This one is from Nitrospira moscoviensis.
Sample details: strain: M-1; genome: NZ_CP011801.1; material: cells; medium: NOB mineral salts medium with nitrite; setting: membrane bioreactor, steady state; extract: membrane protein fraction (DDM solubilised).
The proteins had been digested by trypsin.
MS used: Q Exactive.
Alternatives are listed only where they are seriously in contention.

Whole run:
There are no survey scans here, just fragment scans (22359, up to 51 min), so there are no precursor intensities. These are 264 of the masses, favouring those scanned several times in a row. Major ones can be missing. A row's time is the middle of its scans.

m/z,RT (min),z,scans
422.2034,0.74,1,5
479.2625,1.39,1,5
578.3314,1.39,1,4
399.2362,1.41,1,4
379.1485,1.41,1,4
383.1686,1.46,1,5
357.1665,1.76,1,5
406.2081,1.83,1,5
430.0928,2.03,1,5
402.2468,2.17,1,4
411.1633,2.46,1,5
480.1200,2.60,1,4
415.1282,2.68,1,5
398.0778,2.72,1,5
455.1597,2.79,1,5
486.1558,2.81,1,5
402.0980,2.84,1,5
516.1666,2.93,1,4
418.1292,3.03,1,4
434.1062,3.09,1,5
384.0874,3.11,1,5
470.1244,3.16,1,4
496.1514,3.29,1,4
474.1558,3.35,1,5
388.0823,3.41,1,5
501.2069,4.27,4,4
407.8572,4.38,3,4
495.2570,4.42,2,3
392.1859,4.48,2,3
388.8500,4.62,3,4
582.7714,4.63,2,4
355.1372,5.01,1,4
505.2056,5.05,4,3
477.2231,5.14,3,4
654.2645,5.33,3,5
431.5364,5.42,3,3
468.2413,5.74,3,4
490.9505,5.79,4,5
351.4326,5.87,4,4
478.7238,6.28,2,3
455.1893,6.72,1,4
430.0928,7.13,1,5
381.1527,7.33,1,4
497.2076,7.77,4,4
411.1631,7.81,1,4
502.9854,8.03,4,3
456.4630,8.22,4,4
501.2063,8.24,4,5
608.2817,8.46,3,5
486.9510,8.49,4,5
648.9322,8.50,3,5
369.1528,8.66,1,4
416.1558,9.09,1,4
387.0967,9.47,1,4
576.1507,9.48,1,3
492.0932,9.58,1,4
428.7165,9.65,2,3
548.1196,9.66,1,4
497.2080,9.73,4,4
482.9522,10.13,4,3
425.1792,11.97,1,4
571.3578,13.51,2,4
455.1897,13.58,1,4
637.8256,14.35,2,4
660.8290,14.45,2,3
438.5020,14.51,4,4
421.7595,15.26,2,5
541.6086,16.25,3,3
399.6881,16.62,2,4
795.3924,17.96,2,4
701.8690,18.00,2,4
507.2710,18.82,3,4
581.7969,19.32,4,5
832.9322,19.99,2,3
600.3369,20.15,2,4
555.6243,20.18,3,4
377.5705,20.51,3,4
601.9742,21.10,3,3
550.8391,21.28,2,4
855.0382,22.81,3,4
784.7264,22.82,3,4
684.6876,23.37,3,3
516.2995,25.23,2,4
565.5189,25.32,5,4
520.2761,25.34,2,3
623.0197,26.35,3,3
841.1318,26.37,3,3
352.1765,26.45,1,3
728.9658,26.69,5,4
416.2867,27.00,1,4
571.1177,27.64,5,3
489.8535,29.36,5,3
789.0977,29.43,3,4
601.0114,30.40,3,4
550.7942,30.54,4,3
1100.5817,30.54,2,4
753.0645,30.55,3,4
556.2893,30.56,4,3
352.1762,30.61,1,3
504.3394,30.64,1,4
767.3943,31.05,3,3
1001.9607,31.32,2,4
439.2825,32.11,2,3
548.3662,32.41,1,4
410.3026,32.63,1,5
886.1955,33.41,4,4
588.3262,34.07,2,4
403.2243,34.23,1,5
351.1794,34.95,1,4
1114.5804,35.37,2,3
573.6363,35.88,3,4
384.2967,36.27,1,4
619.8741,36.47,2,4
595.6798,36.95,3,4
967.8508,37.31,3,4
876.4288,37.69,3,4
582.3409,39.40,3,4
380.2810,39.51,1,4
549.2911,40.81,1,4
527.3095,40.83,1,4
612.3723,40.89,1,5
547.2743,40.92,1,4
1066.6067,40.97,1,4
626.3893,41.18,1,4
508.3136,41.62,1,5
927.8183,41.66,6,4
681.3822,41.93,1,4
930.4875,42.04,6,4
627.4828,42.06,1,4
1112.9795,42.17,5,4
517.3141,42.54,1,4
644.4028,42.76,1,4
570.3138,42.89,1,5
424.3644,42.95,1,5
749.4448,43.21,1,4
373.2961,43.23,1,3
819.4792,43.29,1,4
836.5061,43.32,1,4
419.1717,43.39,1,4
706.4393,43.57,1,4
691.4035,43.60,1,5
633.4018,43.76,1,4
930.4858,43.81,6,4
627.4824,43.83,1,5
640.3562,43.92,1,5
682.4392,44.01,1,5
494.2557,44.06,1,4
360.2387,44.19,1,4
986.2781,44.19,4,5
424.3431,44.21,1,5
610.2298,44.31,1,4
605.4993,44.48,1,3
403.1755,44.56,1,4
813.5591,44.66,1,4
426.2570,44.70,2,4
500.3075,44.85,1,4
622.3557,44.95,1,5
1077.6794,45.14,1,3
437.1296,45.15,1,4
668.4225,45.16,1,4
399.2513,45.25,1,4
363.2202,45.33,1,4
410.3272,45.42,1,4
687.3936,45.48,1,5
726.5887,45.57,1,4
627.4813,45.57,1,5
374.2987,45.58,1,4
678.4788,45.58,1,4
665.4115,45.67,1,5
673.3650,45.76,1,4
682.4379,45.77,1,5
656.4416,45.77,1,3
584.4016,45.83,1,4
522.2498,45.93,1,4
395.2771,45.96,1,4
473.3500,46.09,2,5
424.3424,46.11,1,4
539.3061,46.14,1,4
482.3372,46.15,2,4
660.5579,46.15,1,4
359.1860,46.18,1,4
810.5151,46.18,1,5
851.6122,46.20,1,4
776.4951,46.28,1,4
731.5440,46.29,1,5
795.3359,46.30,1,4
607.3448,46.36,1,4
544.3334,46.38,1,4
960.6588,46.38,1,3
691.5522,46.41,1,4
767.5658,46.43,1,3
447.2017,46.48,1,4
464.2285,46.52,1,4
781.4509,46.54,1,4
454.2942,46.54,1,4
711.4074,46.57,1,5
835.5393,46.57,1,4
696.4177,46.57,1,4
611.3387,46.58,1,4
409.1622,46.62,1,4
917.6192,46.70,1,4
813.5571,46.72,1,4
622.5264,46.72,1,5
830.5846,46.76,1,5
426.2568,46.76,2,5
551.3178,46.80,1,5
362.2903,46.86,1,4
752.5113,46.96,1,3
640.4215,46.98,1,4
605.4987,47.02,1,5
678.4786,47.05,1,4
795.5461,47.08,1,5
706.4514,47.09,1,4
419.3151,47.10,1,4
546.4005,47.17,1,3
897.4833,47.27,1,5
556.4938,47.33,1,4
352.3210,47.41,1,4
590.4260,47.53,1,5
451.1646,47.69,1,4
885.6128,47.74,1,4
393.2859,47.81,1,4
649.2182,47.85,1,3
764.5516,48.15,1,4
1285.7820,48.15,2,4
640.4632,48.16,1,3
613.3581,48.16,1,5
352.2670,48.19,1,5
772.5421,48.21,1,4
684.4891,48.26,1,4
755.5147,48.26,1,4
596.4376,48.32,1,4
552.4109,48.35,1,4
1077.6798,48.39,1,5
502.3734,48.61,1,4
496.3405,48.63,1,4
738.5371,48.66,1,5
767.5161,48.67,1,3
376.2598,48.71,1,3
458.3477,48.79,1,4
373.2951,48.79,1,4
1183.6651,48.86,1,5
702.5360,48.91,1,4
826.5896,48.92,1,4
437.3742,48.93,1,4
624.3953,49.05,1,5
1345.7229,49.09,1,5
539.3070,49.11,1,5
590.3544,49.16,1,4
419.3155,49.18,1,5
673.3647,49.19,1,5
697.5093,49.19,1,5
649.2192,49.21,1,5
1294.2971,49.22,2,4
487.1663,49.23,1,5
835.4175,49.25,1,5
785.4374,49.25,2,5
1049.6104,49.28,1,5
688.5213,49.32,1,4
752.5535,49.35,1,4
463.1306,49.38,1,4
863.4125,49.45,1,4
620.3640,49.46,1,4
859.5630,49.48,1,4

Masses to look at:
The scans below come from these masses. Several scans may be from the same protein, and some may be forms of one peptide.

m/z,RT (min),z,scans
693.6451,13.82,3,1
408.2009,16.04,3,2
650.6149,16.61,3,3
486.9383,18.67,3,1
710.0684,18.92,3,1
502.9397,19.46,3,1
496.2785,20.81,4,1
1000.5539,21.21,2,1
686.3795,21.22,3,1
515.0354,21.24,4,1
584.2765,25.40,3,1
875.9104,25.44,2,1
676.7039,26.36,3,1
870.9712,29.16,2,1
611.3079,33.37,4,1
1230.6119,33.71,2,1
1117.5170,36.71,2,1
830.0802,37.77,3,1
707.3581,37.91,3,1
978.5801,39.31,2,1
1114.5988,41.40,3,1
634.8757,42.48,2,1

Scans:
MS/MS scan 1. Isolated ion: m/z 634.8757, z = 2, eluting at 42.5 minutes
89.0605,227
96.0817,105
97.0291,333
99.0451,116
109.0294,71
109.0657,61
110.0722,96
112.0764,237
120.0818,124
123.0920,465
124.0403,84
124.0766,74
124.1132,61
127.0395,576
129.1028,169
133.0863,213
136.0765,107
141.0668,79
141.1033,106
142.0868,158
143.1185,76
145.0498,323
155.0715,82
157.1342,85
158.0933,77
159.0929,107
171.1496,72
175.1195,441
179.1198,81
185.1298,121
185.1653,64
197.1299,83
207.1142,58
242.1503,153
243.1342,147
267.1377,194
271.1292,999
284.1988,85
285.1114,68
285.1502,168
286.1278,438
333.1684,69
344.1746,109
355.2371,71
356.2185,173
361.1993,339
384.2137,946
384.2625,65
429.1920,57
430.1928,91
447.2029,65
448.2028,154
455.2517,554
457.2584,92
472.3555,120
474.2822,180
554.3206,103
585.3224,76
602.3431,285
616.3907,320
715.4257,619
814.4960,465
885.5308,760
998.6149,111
First choice: [Formyl]-ELLAVLQLWR
Match confidence: 90%
From: Putative Nitrite oxidoreductase, beta subunit (NITMOv2_4533, A0A0K2GJX9)
Assigned peaks: internal LA-CO 157.1342, y1-NH3 158.0933, imm(W) 159.0929, y1 175.1195, internal LA 185.1298, internal LQ 242.1503, a2 243.1342, b2 271.1292, internal LAV 284.1988, y2-NH3 344.1746, internal LQL 355.2371, a3 356.2185, y2 361.1993, b3 384.2137, b4 455.2517, y3-NH3 457.2584, y3 474.2822, b5 554.3206, y4 602.3431, y5 715.4257, y6 814.4960, y7 885.5308, y8 998.6149

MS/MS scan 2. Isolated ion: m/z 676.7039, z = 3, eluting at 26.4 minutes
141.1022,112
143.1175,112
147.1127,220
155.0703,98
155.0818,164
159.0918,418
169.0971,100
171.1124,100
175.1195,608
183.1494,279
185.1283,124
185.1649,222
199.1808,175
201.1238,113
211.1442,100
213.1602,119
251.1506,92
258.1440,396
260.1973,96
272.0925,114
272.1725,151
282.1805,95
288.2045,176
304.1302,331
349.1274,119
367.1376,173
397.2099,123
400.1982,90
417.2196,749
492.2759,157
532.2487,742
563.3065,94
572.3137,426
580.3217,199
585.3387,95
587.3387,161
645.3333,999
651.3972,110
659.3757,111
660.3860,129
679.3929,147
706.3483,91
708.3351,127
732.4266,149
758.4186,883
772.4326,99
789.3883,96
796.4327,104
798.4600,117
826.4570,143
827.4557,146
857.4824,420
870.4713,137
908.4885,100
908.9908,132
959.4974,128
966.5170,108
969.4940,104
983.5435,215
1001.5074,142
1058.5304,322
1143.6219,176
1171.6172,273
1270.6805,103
First choice: [Formyl]-AIYKRPEDGIVLIDQNR
Match confidence: 45%
Also possible: AIYK[Formyl]RPEDGIVLIDQNR (35%); something else (20%)
From: Putative Nitrite oxidoreductase, beta subunit (NITMOv2_4533, A0A0K2GJX9), if the peptide is right
Assigned peaks under the best match: internal GI-CO 143.1175, internal GI 171.1124, y1 175.1195, a2 185.1283, internal IV-CO 185.1649, internal IV 213.1602, y3-NH3 400.1982, y3 417.2196, y4 532.2487, y5 645.3333, b5 660.3860, y6 758.4186, y7 857.4824, b15++ 870.4713, y15++ 908.4885, y15++ 13C 908.9908, b8 1001.5074, b9 1058.5304, a10 1143.6219, b10 1171.6172, b11 1270.6805

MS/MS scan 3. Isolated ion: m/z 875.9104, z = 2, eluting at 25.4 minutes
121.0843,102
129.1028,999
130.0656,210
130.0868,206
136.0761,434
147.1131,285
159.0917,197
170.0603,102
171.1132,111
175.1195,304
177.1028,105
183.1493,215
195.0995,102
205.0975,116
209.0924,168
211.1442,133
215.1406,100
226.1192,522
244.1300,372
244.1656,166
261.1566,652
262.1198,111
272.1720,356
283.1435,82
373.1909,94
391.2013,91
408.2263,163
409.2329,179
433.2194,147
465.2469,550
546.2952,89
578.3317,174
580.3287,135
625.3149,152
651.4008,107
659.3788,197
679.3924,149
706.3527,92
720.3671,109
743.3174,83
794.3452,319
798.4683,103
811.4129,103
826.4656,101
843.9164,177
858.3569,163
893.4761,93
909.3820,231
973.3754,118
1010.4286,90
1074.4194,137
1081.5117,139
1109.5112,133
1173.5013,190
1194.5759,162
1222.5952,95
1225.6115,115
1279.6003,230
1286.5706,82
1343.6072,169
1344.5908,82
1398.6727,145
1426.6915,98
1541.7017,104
First choice: RFEM[Oxidation]YN[Deamidated]DTVLGFNK
Match confidence: 99%
From: Putative Nitrite oxidoreductase, beta subunit (NITMOv2_4533, A0A0K2GJX9)
Assigned peaks: y1-H2O 129.1028, y1-NH3 130.0868, imm(Y) 136.0761, y1 147.1131, y2-NH3 244.1300, y2 261.1566, y3-NH3 391.2013, y3 408.2263, b3 433.2194, y4 465.2469, y5 578.3317, b5 743.3174, b13-NH3++ 794.3452, p-CH4SO++ 843.9164, b6 858.3569, y8 893.4761, b7-CH4SO 909.3820, b7 973.3754, b8-CH4SO 1010.4286, b8 1074.4194, b9 1173.5013, b11-CH4SO 1279.6003, b10 1286.5706, b11 1343.6072

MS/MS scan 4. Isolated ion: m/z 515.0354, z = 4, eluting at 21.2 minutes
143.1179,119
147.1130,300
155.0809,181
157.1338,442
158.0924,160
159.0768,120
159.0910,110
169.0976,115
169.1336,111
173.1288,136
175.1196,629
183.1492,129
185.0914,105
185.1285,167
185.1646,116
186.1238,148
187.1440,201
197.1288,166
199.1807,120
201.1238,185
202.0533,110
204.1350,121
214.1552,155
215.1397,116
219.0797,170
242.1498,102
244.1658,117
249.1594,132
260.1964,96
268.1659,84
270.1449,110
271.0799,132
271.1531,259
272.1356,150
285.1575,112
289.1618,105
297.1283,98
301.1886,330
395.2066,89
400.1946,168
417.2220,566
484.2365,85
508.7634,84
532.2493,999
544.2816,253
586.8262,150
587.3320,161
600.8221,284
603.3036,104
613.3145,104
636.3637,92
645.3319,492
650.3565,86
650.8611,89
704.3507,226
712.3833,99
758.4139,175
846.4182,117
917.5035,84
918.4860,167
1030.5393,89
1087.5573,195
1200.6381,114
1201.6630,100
First choice: [Carbamidomethyl]-AIYKRPEDGIVLIDQNR
Match confidence: 40%
Also possible: AIYK[Carbamidomethyl]RPEDGIVLIDQNR (20%); AIYKRPED[Carbamidomethyl]GIVLIDQNR (5%); AIYKRPE[Carbamidomethyl]DGIVLIDQNR (5%); something else (30%)
From: Putative Nitrite oxidoreductase, beta subunit (NITMOv2_4533, A0A0K2GJX9), if the peptide is right
Assigned peaks under the best match: y1-NH3 158.0924, y1 175.1196, a2 214.1552, b2 242.1498, y2-H2O 271.1531, y2-NH3 272.1356, y2 289.1618, y3-NH3 400.1946, y3 417.2220, y4 532.2493, b9++ 544.2816, b10++ 600.8221, y5 645.3319, b11++ 650.3565, b11++ 13C 650.8611, y6 758.4139, b8 1030.5393, b9 1087.5573, b10 1200.6381

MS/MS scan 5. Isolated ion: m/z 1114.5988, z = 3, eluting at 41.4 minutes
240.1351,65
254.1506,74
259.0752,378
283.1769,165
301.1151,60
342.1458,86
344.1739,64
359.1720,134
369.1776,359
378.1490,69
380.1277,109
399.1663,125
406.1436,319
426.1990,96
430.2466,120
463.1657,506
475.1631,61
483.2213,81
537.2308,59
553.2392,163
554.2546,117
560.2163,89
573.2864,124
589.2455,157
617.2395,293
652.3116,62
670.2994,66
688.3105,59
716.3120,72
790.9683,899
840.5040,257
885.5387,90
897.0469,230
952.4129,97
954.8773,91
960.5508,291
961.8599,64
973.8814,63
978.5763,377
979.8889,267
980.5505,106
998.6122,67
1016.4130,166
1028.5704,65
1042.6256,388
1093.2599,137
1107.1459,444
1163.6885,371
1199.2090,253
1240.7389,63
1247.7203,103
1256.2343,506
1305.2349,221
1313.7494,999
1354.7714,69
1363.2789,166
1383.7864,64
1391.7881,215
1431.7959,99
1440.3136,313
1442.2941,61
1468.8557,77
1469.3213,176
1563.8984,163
First choice: [Gln->pyro-Glu]-QM[Oxidation]FGPGVDNAIEKYLVPSRELLAVLQLWR
Match confidence: 99%
From: Putative Nitrite oxidoreductase, beta subunit (NITMOv2_4533, A0A0K2GJX9)
Assigned peaks: internal PGV 254.1506, b2 259.0752, internal DNA 301.1151, b3-CH4SO 342.1458, y2-NH3 344.1739, internal FGPG 359.1720, internal PGVD 369.1776, a3 378.1490, b4-CH4SO 399.1663, b3 406.1436, b4 463.1657, internal PGVDN 483.2213, b6-CH4SO 553.2392, internal PGVDNA 554.2546, b5 560.2163, a6 589.2455, b6 617.2395, b7-CH4SO 652.3116, a7 688.3105, b7 716.3120, y13++ 790.9683, y14++ 840.5040, y7 885.5387, y15++ 897.0469, b10-CH4SO 952.4129, y16++ 978.5763, y8 998.6122, b10 1016.4130, y27+++ 1028.5704, y17++ 1042.6256, p-CH4SO+++ 1093.2599, y18++ 1107.1459, y19++ 1163.6885, y20++ 1199.2090, y10 1240.7389, y21-NH3++ 1247.7203, y21++ 1256.2343, y22-NH3++ 1305.2349, y22++ 1313.7494, y23-NH3++ 1354.7714, y23++ 1363.2789, y24++ 1391.7881, y25-NH3++ 1431.7959, y25++ 1440.3136, y13-NH3 1563.8984

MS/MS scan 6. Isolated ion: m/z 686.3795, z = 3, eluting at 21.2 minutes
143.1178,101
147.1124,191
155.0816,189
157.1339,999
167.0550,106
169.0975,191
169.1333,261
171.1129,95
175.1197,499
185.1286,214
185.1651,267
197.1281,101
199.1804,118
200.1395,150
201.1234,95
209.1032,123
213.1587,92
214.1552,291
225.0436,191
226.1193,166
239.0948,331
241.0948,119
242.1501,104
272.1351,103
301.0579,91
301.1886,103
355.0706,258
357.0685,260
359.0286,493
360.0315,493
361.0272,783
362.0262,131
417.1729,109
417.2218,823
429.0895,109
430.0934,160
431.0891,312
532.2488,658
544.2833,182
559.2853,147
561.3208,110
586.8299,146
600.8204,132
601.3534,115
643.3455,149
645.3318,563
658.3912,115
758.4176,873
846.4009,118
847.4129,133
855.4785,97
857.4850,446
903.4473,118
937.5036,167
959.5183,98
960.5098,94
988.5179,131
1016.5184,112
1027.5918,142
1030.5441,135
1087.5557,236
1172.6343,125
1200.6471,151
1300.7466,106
First choice: AIYK[Carbamidomethyl]RPEDGIVLIDQNR
Match confidence: 40%
Also possible: AIYKRPED[Carbamidomethyl]GIVLIDQNR (15%); AIYKRPE[Carbamidomethyl]DGIVLIDQNR (10%); something else (35%)
From: Putative Nitrite oxidoreductase, beta subunit (NITMOv2_4533, A0A0K2GJX9), if the peptide is right
Assigned peaks under the best match: internal GI-CO 143.1178, a2 157.1339, internal GI 171.1129, y1 175.1197, b2 185.1286, internal IV-CO 185.1651, internal IV 213.1587, y2-NH3 272.1351, y3 417.2218, y4 532.2488, b9++ 544.2833, b10++ 600.8204, y5 645.3318, y6 758.4176, y14++ 855.4785, y7 857.4850, y9 1027.5918, b8 1030.5441, b9 1087.5557, b10 1200.6471

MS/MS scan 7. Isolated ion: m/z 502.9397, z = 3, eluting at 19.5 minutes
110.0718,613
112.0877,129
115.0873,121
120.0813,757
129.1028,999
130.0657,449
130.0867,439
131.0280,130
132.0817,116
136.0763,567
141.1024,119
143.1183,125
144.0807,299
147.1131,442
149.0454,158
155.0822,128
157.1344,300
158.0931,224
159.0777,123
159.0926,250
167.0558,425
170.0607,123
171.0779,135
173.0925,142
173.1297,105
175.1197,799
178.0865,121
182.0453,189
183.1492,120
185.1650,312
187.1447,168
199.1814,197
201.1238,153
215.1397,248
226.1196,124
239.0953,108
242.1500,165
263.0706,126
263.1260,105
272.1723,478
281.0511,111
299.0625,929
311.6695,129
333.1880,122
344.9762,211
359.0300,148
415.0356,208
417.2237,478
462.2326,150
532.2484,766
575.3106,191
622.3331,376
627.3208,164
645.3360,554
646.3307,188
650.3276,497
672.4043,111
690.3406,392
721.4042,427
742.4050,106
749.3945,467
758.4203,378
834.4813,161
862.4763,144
First choice: RPED[Dehydrated]GIVLIDQNR
Match confidence: 70%
Also possible: RPE[Dehydrated]DGIVLIDQNR (20%)
From: Putative Nitrite oxidoreductase, beta subunit (NITMOv2_4533, A0A0K2GJX9)
Assigned peaks under the best match: imm(R-NH3) 112.0877, y1-NH3 158.0931, y1 175.1197, y3 417.2237, y4 532.2484, a6 622.3331, y11++ 627.3208, y5 645.3360, b6 650.3276, a7 721.4042, b7 749.3945, y6 758.4203, a8 834.4813, b8 862.4763

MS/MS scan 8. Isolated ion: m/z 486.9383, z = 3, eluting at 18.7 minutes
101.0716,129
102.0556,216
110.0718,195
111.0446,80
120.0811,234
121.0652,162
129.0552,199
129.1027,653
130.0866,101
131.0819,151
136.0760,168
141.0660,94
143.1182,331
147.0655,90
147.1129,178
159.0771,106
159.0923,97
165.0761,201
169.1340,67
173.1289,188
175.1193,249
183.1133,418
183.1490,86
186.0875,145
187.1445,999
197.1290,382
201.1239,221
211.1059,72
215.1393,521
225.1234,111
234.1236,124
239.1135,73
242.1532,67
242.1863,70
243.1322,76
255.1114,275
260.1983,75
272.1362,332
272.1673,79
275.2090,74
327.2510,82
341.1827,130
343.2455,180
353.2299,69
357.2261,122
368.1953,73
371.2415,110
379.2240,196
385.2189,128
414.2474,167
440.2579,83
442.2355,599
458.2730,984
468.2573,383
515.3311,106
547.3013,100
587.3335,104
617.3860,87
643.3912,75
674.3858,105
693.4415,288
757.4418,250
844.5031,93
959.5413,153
First choice: unknown

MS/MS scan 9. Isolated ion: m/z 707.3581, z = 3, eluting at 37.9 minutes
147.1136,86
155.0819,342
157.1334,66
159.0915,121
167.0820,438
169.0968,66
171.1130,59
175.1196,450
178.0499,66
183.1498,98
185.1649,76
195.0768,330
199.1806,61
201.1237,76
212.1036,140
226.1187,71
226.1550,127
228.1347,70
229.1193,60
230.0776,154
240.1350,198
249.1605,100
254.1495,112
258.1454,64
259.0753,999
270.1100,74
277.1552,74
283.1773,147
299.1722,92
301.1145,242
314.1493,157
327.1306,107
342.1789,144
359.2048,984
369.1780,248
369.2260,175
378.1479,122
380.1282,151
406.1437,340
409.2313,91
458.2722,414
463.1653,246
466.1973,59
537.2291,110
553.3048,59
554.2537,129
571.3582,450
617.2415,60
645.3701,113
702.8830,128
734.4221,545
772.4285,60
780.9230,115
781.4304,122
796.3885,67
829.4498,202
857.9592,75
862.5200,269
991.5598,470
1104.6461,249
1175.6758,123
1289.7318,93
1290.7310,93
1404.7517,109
Relative to scan 5, this peptide measures about 1221.72 Da lighter. Shared peaks include that scan's b2, b3, b4 and b6. Moved by the same mass, divided by the ion's charge: scan 5's y21++ to 645.3701 (y11++ here), y22++ to 702.8830 (y12++ here), y24++ to 780.9230 (y14++ here), y25++ to 829.4498 (y15++ here).
First choice: [Gln->pyro-Glu]-QM[Oxidation]FGPGVDNAIEKYLVPSR
Match confidence: 99%
From: Putative Nitrite oxidoreductase, beta subunit (NITMOv2_4533, A0A0K2GJX9)
Assigned peaks: internal GP 155.0819, y1 175.1196, b2-CH4SO 195.0768, internal GPG 212.1036, internal DN 230.0776, internal EK-H2O 240.1350, internal YL-CO 249.1605, internal PGV 254.1495, internal EK 258.1454, b2 259.0753, internal YL 277.1552, internal NAI 299.1722, internal DNA 301.1145, y3-NH3 342.1789, y3 359.2048, internal PGVD 369.1780, a3 378.1479, b3 406.1437, y4 458.2722, b4 463.1653, y5 571.3582, b6 617.2415, y11++ 645.3701, y12++ 702.8830, y6 734.4221, y14++ 780.9230, y14++ 13C 781.4304, y15++ 829.4498, y16++ 857.9592, y7 862.5200, y8 991.5598, y9 1104.6461, y10 1175.6758, y11 1289.7318, y11 13C 1290.7310, y12 1404.7517

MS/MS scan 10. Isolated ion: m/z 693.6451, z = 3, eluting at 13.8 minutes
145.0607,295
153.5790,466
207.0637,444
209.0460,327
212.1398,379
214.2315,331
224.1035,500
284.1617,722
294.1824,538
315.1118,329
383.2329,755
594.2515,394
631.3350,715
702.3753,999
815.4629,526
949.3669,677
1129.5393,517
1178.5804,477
First choice: IC[Carbamidomethyl]NHC[Carbamidomethyl]TYPGC[Carbamidomethyl]LAAC[Carbamidomethyl]PRK via the M+1 peak
Match confidence: 85%
Also possible: something else (15%)
From: Putative Nitrite oxidoreductase, beta subunit (NITMOv2_4533, A0A0K2GJX9)
Assigned peaks: internal PGC[Carbamidomethyl] 315.1118, y3-NH3 383.2329, y5 631.3350, y6 702.3753, y7 815.4629, b7 949.3669, y10 1129.5393

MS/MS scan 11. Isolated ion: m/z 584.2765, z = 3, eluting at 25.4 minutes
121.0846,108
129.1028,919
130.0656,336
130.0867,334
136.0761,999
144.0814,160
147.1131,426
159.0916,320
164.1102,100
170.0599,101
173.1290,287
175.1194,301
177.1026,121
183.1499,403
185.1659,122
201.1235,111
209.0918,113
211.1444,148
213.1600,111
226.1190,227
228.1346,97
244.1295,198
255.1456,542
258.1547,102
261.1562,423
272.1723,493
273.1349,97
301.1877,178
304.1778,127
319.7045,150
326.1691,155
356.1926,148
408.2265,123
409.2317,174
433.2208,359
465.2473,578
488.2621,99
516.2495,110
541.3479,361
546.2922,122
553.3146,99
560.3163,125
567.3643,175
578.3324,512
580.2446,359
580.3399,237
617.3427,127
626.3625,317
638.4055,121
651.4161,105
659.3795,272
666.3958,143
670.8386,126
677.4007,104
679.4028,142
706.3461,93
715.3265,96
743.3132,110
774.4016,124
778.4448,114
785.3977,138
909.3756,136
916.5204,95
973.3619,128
The same neutral mass as scan 3, in a different charge state and at about the same time. The peaks in common include that scan's b3, b5, y1, y2, y3, y4 and y5.
First choice: RFEM[Oxidation]YN[Deamidated]DTVLGFNK
Match confidence: 95%
From: Putative Nitrite oxidoreductase, beta subunit (NITMOv2_4533, A0A0K2GJX9)
Assigned peaks: y1-H2O 129.1028, y1-NH3 130.0867, imm(Y) 136.0761, b2-NH3++ 144.0814, y1 147.1131, y2-NH3 244.1295, y2 261.1562, b2 304.1778, y3 408.2265, b3 433.2208, y4 465.2473, y5 578.3324, y6 677.4007, y12-H2O++ 715.3265, b5 743.3132, y7 778.4448, b7-CH4SO 909.3756

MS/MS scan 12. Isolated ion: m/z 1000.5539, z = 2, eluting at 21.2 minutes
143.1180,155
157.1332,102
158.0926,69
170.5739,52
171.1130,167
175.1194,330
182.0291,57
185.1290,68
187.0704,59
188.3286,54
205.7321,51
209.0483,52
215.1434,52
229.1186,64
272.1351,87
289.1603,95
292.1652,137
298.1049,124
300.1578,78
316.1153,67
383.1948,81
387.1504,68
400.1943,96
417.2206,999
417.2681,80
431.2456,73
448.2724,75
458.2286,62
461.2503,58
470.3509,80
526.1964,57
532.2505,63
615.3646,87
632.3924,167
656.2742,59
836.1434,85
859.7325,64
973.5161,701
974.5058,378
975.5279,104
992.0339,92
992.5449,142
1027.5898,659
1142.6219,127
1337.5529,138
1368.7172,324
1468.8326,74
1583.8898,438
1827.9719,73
First choice: AIYKRPEDGIVLIDQNR
Match confidence: 99%
From: Putative Nitrite oxidoreductase, beta subunit (NITMOv2_4533, A0A0K2GJX9)
Assigned peaks: internal GI-CO 143.1180, a2 157.1332, y1-NH3 158.0926, internal GI 171.1130, y1 175.1194, b2 185.1290, internal ID 229.1186, y2-NH3 272.1351, y2 289.1603, internal YK 292.1652, y3-NH3 400.1943, y3 417.2206, y4 532.2505, b5-NH3 615.3646, b5 632.3924, b8 973.5161, p-NH3++ 992.0339, y9 1027.5898, y10 1142.6219, y12 1368.7172, b13 1468.8326, b14 1583.8898

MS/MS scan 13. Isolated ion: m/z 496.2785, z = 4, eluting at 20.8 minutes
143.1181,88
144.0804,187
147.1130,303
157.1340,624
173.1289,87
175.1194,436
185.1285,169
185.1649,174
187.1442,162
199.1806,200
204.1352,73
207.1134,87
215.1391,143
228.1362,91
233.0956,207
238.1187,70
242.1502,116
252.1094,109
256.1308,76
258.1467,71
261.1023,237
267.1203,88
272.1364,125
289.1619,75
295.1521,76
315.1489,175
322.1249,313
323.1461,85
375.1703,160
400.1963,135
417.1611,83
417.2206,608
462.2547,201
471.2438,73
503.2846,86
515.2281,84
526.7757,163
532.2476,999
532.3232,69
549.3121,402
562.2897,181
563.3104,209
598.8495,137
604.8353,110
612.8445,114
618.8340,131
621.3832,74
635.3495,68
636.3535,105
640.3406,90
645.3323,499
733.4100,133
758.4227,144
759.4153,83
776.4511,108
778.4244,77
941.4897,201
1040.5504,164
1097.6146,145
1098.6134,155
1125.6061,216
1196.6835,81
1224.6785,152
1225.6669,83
Against scan 12, this peptide measures about 18.01 Da lighter. Shared peaks include that scan's b2, y1, y2, y3 and y4.
First choice: AIYKRPED[Dehydrated]GIVLIDQNR
Match confidence: 70%
Also possible: AIYKRPE[Dehydrated]DGIVLIDQNR (20%); something else (10%)
From: Putative Nitrite oxidoreductase, beta subunit (NITMOv2_4533, A0A0K2GJX9)
Assigned peaks under the best match: a2 157.1340, y1 175.1194, b2 185.1285, y2-NH3 272.1364, y2 289.1619, y3-NH3 400.1963, y3 417.2206, y4 532.2476, b10++ 563.3104, b11++ 612.8445, y5 645.3323, y6 758.4227, a10 1097.6146, a10 13C 1098.6134, b10 1125.6061, a11 1196.6835, b11 1224.6785

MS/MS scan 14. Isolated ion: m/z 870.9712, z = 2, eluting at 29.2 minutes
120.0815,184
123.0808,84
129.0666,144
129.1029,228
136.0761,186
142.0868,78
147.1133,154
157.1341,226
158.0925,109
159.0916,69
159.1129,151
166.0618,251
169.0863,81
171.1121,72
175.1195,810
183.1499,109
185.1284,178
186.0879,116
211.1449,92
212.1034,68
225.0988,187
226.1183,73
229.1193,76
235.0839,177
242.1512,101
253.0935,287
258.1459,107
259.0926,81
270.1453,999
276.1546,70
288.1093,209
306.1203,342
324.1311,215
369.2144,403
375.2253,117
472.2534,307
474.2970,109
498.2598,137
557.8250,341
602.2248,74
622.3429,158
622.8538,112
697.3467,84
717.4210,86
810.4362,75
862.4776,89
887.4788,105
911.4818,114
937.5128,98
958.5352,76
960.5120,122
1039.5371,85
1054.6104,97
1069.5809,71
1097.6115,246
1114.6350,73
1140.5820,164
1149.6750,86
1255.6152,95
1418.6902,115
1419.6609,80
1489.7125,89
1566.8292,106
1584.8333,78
First choice: [Formyl]-IQVEEPIYIRPAER
Match confidence: 90%
From: Putative Nitrite oxidoreductase, beta subunit (NITMOv2_4533, A0A0K2GJX9)
Assigned peaks: imm(Y) 136.0761, b1 142.0868, y1-NH3 158.0925, y1 175.1195, internal PI-CO 183.1499, internal PI 211.1449, internal VE 229.1193, a2 242.1512, internal EE 259.0926, b2 270.1453, b3 369.2144, y4 472.2534, b4 498.2598, y9++ 557.8250, y10++ 622.3429, y7-NH3 887.4788, y9-NH3 1097.6115, y9 1114.6350, b13 1566.8292

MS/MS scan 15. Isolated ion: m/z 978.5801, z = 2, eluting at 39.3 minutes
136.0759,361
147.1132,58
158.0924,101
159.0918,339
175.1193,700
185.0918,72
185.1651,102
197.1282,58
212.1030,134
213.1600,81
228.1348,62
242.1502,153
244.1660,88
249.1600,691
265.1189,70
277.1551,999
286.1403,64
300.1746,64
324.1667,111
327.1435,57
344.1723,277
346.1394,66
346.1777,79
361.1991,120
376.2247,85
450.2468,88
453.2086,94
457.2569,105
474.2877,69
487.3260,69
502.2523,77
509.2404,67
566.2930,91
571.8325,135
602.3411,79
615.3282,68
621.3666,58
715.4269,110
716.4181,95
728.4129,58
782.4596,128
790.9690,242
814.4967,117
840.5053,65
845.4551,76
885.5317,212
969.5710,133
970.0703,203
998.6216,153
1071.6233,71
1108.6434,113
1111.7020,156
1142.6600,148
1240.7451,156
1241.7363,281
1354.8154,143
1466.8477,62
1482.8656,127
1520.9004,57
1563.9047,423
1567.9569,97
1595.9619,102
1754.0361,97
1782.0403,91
Against scan 1, the neutral mass is about 687.41 Da heavier. Shared peaks include scan 1's y1, y2, y3, y4, y5, y6, y7 and y8. Shifted by that mass: scan 1's b3 to 1071.6233 (b9 here), b4 to 1142.6600 (b10 here), b5 to 1241.7363 (b11 here).
First choice: YLVPSRELLAVLQLWR
Match confidence: 99%
From: Putative Nitrite oxidoreductase, beta subunit (NITMOv2_4533, A0A0K2GJX9)
Assigned peaks: imm(Y) 136.0759, y1-NH3 158.0924, imm(W) 159.0918, y1 175.1193, internal PS 185.0918, internal LV-CO 185.1651, internal VP 197.1282, internal LV 213.1600, internal LQ 242.1502, a2 249.1600, b2 277.1551, y2-NH3 344.1723, y2 361.1991, b3 376.2247, y3-NH3 457.2569, y3 474.2877, b10++ 571.8325, y4 602.3411, b11++ 621.3666, y5 715.4269, b6 716.4181, y13-NH3++ 782.4596, y13++ 790.9690, y6 814.4967, y14++ 840.5053, b7 845.4551, y7 885.5317, p-H2O++ 969.5710, p-NH3++ 970.0703, y8 998.6216, b9 1071.6233, y9 1111.7020, b10 1142.6600, y10 1240.7451, b11 1241.7363, b12 1354.8154, y12-NH3 1466.8477, b13 1482.8656, y13-NH3 1563.9047, a14 1567.9569, b14 1595.9619, a15 1754.0361, b15 1782.0403

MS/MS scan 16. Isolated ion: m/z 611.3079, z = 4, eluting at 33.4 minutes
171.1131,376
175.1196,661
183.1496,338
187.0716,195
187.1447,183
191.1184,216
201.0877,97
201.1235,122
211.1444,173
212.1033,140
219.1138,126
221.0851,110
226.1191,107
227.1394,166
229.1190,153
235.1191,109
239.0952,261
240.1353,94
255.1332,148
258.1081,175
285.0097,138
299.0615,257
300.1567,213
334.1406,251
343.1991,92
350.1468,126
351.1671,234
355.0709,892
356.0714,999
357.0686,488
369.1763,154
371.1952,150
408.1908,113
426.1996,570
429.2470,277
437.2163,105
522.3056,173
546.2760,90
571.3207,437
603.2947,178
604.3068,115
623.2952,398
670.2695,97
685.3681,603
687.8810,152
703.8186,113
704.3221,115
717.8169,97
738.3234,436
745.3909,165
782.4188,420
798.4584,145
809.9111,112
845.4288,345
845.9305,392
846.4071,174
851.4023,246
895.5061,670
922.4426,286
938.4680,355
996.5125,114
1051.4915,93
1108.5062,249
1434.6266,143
First choice: IGED[Dehydrated]GLWAEDRWHPLYYAIR
Match confidence: 80%
Also possible: something else (20%)
From: Putative Nitrite oxidoreductase, beta subunit (NITMOv2_4533, A0A0K2GJX9), if the peptide is right
Assigned peaks: b2 171.1131, y1 175.1196, b3 300.1567, y4 522.3056, y5 685.3681, y10++ 687.8810, y11++ 745.3909, y6 798.4584, y12++ 809.9111, y13++ 845.4288, y13++ 13C 845.9305, y7 895.5061, y14++ 938.4680

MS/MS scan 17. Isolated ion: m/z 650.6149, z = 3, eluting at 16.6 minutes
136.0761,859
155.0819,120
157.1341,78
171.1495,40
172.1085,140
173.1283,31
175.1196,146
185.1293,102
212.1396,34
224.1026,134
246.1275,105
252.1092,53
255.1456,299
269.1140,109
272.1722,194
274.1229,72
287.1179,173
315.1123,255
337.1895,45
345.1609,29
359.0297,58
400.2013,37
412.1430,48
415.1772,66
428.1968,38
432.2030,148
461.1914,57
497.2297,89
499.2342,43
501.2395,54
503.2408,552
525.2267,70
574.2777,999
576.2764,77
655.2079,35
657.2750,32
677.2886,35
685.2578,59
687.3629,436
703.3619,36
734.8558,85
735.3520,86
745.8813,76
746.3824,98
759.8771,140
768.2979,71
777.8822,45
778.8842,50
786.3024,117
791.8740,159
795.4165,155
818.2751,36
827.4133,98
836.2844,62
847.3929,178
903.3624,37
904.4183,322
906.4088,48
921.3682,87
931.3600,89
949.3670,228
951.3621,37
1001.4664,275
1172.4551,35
First choice: IC[Carbamidomethyl]NHC[Carbamidomethyl]TYPGC[Carbamidomethyl]LAAC[Carbamidomethyl]PR
Match confidence: 99%
From: Putative Nitrite oxidoreductase, beta subunit (NITMOv2_4533, A0A0K2GJX9)
Assigned peaks: imm(Y) 136.0761, internal PG 155.0819, internal LA-CO 157.1341, y1 175.1196, internal LA 185.1293, a2 246.1275, internal NH 252.1092, y2-NH3 255.1456, y2 272.1722, b2 274.1229, internal PGC[Carbamidomethyl] 315.1123, internal C[Carbamidomethyl]LA 345.1609, internal C[Carbamidomethyl]NH 412.1430, y3-NH3 415.1772, internal PGC[Carbamidomethyl]L 428.1968, y3 432.2030, a4 497.2297, internal PGC[Carbamidomethyl]LA 499.2342, y9++ 501.2395, y4 503.2408, b4 525.2267, y5 574.2777, b5 685.2578, y6 687.3629, b6-H2O 768.2979, b6 786.3024, y7 847.3929, y8 904.4183, a7 921.3682, b7-H2O 931.3600, b7 949.3670, y9 1001.4664

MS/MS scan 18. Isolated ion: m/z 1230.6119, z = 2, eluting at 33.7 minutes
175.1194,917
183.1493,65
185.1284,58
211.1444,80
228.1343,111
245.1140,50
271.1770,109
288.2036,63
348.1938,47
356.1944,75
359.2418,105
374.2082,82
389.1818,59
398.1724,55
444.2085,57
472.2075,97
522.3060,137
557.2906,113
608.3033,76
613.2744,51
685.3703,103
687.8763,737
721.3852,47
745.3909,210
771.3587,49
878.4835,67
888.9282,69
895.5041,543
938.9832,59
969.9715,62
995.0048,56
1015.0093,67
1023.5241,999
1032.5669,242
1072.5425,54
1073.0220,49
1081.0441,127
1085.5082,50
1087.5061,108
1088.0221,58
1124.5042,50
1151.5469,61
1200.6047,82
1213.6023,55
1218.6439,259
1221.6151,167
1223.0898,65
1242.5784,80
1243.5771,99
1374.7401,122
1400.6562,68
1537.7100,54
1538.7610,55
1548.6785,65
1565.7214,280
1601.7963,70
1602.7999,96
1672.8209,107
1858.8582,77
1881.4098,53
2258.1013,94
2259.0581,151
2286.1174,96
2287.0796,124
First choice: IGEDGLWAEDRWHPLYYAIR
Match confidence: 99%
From: Putative Nitrite oxidoreductase, beta subunit (NITMOv2_4533, A0A0K2GJX9)
Assigned peaks: y1 175.1194, internal PL-CO 183.1493, internal AI 185.1284, internal PL 211.1444, y2-NH3 271.1770, y2 288.2036, internal YAI 348.1938, y3 359.2418, internal PLY 374.2082, internal YYA 398.1724, a5 444.2085, b5 472.2075, y4 522.3060, b11-NH3++ 613.2744, y5 685.3703, y10++ 687.8763, y11++ 745.3909, y7-NH3 878.4835, y7 895.5041, b16++ 969.9715, y15++ 995.0048, y16-NH3++ 1015.0093, y16++ 1023.5241, y8 1032.5669, y17++ 1081.0441, y9 1218.6439, p-H2O++ 1221.6151, b11 1242.5784, b11 13C 1243.5771, y10 1374.7401, b13-NH3 1548.6785, b13 1565.7214, y12-NH3 1601.7963, y12-NH3 13C 1602.7999, y13-NH3 1672.8209, a19 2258.1013, b19 2286.1174

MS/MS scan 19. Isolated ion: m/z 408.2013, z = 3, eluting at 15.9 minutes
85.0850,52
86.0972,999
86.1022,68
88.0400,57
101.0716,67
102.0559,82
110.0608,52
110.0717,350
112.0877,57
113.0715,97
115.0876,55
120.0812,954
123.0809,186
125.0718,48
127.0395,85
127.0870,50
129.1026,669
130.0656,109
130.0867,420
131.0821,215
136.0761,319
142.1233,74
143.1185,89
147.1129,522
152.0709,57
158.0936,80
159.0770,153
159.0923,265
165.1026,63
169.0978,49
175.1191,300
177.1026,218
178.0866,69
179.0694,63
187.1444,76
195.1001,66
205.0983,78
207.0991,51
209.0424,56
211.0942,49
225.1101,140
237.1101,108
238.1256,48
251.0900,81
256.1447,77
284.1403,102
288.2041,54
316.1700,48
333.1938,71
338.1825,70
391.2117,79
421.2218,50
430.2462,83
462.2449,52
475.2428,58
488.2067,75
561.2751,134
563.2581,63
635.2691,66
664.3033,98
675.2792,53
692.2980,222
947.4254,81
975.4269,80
First choice: TGFSRDEPWK
Match confidence: 99%
From: Putative Nitrite oxidoreductase, beta subunit (NITMOv2_4533, A0A0K2GJX9)
Assigned peaks: imm(D) 88.0400, imm(E) 102.0559, imm(R-NH3) 112.0877, imm(F) 120.0812, y1-H2O 129.1026, y1-NH3 130.0867, a2 131.0821, y1 147.1129, b2 159.0770, imm(W) 159.0923, y2-NH3 316.1700, y2 333.1938, internal FSR 391.2117, y3 430.2462, y9++ 561.2751, b6 664.3033

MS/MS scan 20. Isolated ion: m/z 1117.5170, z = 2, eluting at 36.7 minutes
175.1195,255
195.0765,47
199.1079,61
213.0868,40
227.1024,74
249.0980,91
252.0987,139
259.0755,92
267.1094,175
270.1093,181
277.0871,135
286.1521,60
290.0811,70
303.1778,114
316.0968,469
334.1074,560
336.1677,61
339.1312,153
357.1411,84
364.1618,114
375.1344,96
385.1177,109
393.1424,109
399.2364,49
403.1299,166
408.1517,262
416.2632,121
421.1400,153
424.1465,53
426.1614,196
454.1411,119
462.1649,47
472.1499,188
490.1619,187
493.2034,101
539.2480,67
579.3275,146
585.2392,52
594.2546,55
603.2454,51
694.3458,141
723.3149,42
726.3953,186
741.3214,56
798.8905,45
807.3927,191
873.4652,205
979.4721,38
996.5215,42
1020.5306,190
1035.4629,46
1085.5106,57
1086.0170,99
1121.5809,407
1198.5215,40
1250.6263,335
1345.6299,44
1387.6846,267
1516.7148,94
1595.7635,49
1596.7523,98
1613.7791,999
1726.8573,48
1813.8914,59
First choice: [Formyl]-M[Oxidation]TGSSLPEHETFFFYLQR
Match confidence: 90%
From: Putative Nitrite oxidoreductase, beta subunit (NITMOv2_4533, A0A0K2GJX9)
Assigned peaks: y1 175.1195, internal PE-CO 199.1079, b2-CH4SO 213.0868, internal PE 227.1024, internal EH-H2O 249.0980, b2-H2O 259.0755, internal EH 267.1094, b3-CH4SO 270.1093, b2 277.0871, y2-NH3 286.1521, y2 303.1778, b3-H2O 316.0968, b3 334.1074, b4-CH4SO 357.1411, internal PEH 364.1618, a4 393.1424, y3-NH3 399.2364, b4-H2O 403.1299, y3 416.2632, b4 421.1400, b5-H2O 490.1619, internal PEHE 493.2034, y4 579.3275, internal PEHET 594.2546, b6-H2O 603.2454, y10++ 694.3458, y5 726.3953, internal PEHETF 741.3214, y12++ 807.3927, y6 873.4652, y16++ 979.4721, y7 1020.5306, y8 1121.5809, y9 1250.6263, y10 1387.6846, y11 1516.7148, y12-H2O 1595.7635, y12-NH3 1596.7523, y12 1613.7791, y13 1726.8573, y14 1813.8914

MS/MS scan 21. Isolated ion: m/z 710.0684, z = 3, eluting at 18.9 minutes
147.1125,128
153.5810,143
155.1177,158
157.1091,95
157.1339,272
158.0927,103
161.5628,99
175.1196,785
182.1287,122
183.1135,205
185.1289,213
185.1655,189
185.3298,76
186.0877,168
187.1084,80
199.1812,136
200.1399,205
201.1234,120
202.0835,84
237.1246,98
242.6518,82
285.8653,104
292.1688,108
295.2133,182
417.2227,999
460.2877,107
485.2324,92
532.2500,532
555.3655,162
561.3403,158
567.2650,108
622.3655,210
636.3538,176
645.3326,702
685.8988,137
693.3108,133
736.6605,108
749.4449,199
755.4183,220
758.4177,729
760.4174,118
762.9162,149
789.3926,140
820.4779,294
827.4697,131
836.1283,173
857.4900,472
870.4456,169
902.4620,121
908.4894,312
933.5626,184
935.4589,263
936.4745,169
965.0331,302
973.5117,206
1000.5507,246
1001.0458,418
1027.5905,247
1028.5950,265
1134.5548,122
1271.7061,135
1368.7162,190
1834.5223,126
Compared with scan 12, the neutral mass is about 128.09 Da heavier. Shared peaks include that scan's y1, y3, y4, y9 and y12.
First choice: KAIYKRPEDGIVLIDQNR
Match confidence: 99%
From: Putative Nitrite oxidoreductase, beta subunit (NITMOv2_4533, A0A0K2GJX9)
Assigned peaks: y1-H2O 157.1091, internal AI-CO 157.1339, y1-NH3 158.0927, y1 175.1196, b2-H2O 182.1287, b2-NH3 183.1135, internal AI 185.1289, b2 200.1399, internal YK 292.1688, b3-H2O 295.2133, y3 417.2227, y4 532.2500, b11++ 636.3538, y5 645.3326, b12++ 685.8988, y6 758.4177, y13++ 762.9162, y7 857.4900, y15++ 908.4894, y16++ 965.0331, y17++ 1000.5507, y17++ 13C 1001.0458, y9 1027.5905, y9 13C 1028.5950, b11 1271.7061, y12 1368.7162

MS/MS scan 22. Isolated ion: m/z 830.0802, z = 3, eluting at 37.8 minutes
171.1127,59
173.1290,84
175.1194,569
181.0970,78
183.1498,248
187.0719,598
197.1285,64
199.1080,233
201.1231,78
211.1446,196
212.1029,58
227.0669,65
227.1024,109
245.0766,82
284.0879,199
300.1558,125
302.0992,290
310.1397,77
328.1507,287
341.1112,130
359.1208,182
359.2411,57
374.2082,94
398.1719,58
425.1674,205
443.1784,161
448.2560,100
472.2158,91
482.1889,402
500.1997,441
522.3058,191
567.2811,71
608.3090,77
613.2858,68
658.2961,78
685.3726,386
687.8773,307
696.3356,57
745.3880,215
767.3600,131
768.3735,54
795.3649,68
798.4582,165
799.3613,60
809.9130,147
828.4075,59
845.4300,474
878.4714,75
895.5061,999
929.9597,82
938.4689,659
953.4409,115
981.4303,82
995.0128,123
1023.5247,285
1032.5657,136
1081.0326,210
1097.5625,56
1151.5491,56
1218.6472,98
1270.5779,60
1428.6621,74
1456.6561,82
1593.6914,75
Relative to scan 18, this peptide measures about 28.01 Da heavier. Shared peaks include that scan's y7, y8, y9, y10++, y11++, y15++, y16++ and y17++. Moved by the same mass: that scan's b11 to 1270.5779.
First choice: [Formyl]-IGEDGLWAEDRWHPLYYAIR
Match confidence: 90%
From: Putative Nitrite oxidoreductase, beta subunit (NITMOv2_4533, A0A0K2GJX9)
Assigned peaks: a2 171.1127, y1 175.1194, b2-H2O 181.0970, internal PL-CO 183.1498, internal GE 187.0719, b2 199.1080, internal PL 211.1446, internal ED-H2O 227.0669, internal ED 245.0766, internal GED-H2O 284.0879, a3 300.1558, internal GED 302.0992, b3-H2O 310.1397, b3 328.1507, internal GEDG 359.1208, y3 359.2411, internal PLY 374.2082, internal YYA 398.1719, b4-H2O 425.1674, b4 443.1784, y7++ 448.2560, internal AEDR 472.2158, b5-H2O 482.1889, b5 500.1997, y4 522.3058, internal PLYYA 608.3090, b6 613.2858, y5 685.3726, y10++ 687.8773, y11++ 745.3880, y6 798.4582, b7 799.3613, y12++ 809.9130, y13++ 845.4300, y7-NH3 878.4714, y7 895.5061, y14-NH3++ 929.9597, y14++ 938.4689, b9-H2O 981.4303, y15++ 995.0128, y16++ 1023.5247, y8 1032.5657, y17++ 1081.0326, y9 1218.6472, b11 1270.5779, a12 1428.6621, b12 1456.6561

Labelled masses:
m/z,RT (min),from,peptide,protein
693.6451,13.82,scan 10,IC[Carbamidomethyl]NHC[Carbamidomethyl]TYPGC[Carbamidomethyl]LAAC[Carbamidomethyl]PRK via the M+1 peak,"Putative Nitrite oxidoreductase, beta subunit (A0A0K2GJX9)"
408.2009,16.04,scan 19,TGFSRDEPWK,"Putative Nitrite oxidoreductase, beta subunit (A0A0K2GJX9)"
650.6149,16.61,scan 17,IC[Carbamidomethyl]NHC[Carbamidomethyl]TYPGC[Carbamidomethyl]LAAC[Carbamidomethyl]PR,"Putative Nitrite oxidoreductase, beta subunit (A0A0K2GJX9)"
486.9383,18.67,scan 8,unknown,-
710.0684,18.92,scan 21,KAIYKRPEDGIVLIDQNR,"Putative Nitrite oxidoreductase, beta subunit (A0A0K2GJX9)"
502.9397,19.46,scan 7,RPED[Dehydrated]GIVLIDQNR (site uncertain),"Putative Nitrite oxidoreductase, beta subunit (A0A0K2GJX9)"
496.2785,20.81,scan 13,AIYKRPED[Dehydrated]GIVLIDQNR (site uncertain),"Putative Nitrite oxidoreductase, beta subunit (A0A0K2GJX9)"
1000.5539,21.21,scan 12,AIYKRPEDGIVLIDQNR,"Putative Nitrite oxidoreductase, beta subunit (A0A0K2GJX9)"
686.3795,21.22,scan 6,AIYK[Carbamidomethyl]RPEDGIVLIDQNR (only a guess),"Putative Nitrite oxidoreductase, beta subunit (A0A0K2GJX9), if the peptide is right"
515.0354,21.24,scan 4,[Carbamidomethyl]-AIYKRPEDGIVLIDQNR (only a guess),"Putative Nitrite oxidoreductase, beta subunit (A0A0K2GJX9), if the peptide is right"
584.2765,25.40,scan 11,RFEM[Oxidation]YN[Deamidated]DTVLGFNK,"Putative Nitrite oxidoreductase, beta subunit (A0A0K2GJX9)"
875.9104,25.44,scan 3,RFEM[Oxidation]YN[Deamidated]DTVLGFNK,"Putative Nitrite oxidoreductase, beta subunit (A0A0K2GJX9)"
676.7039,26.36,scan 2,[Formyl]-AIYKRPEDGIVLIDQNR (only a guess),"Putative Nitrite oxidoreductase, beta subunit (A0A0K2GJX9), if the peptide is right"
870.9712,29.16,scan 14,[Formyl]-IQVEEPIYIRPAER,"Putative Nitrite oxidoreductase, beta subunit (A0A0K2GJX9)"
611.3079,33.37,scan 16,IGED[Dehydrated]GLWAEDRWHPLYYAIR (uncertain),"Putative Nitrite oxidoreductase, beta subunit (A0A0K2GJX9), if the peptide is right"
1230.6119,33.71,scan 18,IGEDGLWAEDRWHPLYYAIR,"Putative Nitrite oxidoreductase, beta subunit (A0A0K2GJX9)"
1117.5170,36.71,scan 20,[Formyl]-M[Oxidation]TGSSLPEHETFFFYLQR,"Putative Nitrite oxidoreductase, beta subunit (A0A0K2GJX9)"
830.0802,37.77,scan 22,[Formyl]-IGEDGLWAEDRWHPLYYAIR,"Putative Nitrite oxidoreductase, beta subunit (A0A0K2GJX9)"
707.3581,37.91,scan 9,[Gln->pyro-Glu]-QM[Oxidation]FGPGVDNAIEKYLVPSR,"Putative Nitrite oxidoreductase, beta subunit (A0A0K2GJX9)"
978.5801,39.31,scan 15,YLVPSRELLAVLQLWR,"Putative Nitrite oxidoreductase, beta subunit (A0A0K2GJX9)"
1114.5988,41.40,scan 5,[Gln->pyro-Glu]-QM[Oxidation]FGPGVDNAIEKYLVPSRELLAVLQLWR,"Putative Nitrite oxidoreductase, beta subunit (A0A0K2GJX9)"
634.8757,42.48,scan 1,[Formyl]-ELLAVLQLWR,"Putative Nitrite oxidoreductase, beta subunit (A0A0K2GJX9)"

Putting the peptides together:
- Scans 1, 3, 5, 7, 9, 10, 11, 12, 13, 14, 15, 17, 18, 19, 20, 21 and 22: 14 peptides of Putative Nitrite oxidoreductase, beta subunit (NITMOv2_4533, A0A0K2GJX9). These scans cover residues 157-218, 285-304, 337-365, 391-404 and 412-425 of its 429 residues. Scans 2, 4, 6 and 16 may belong here too.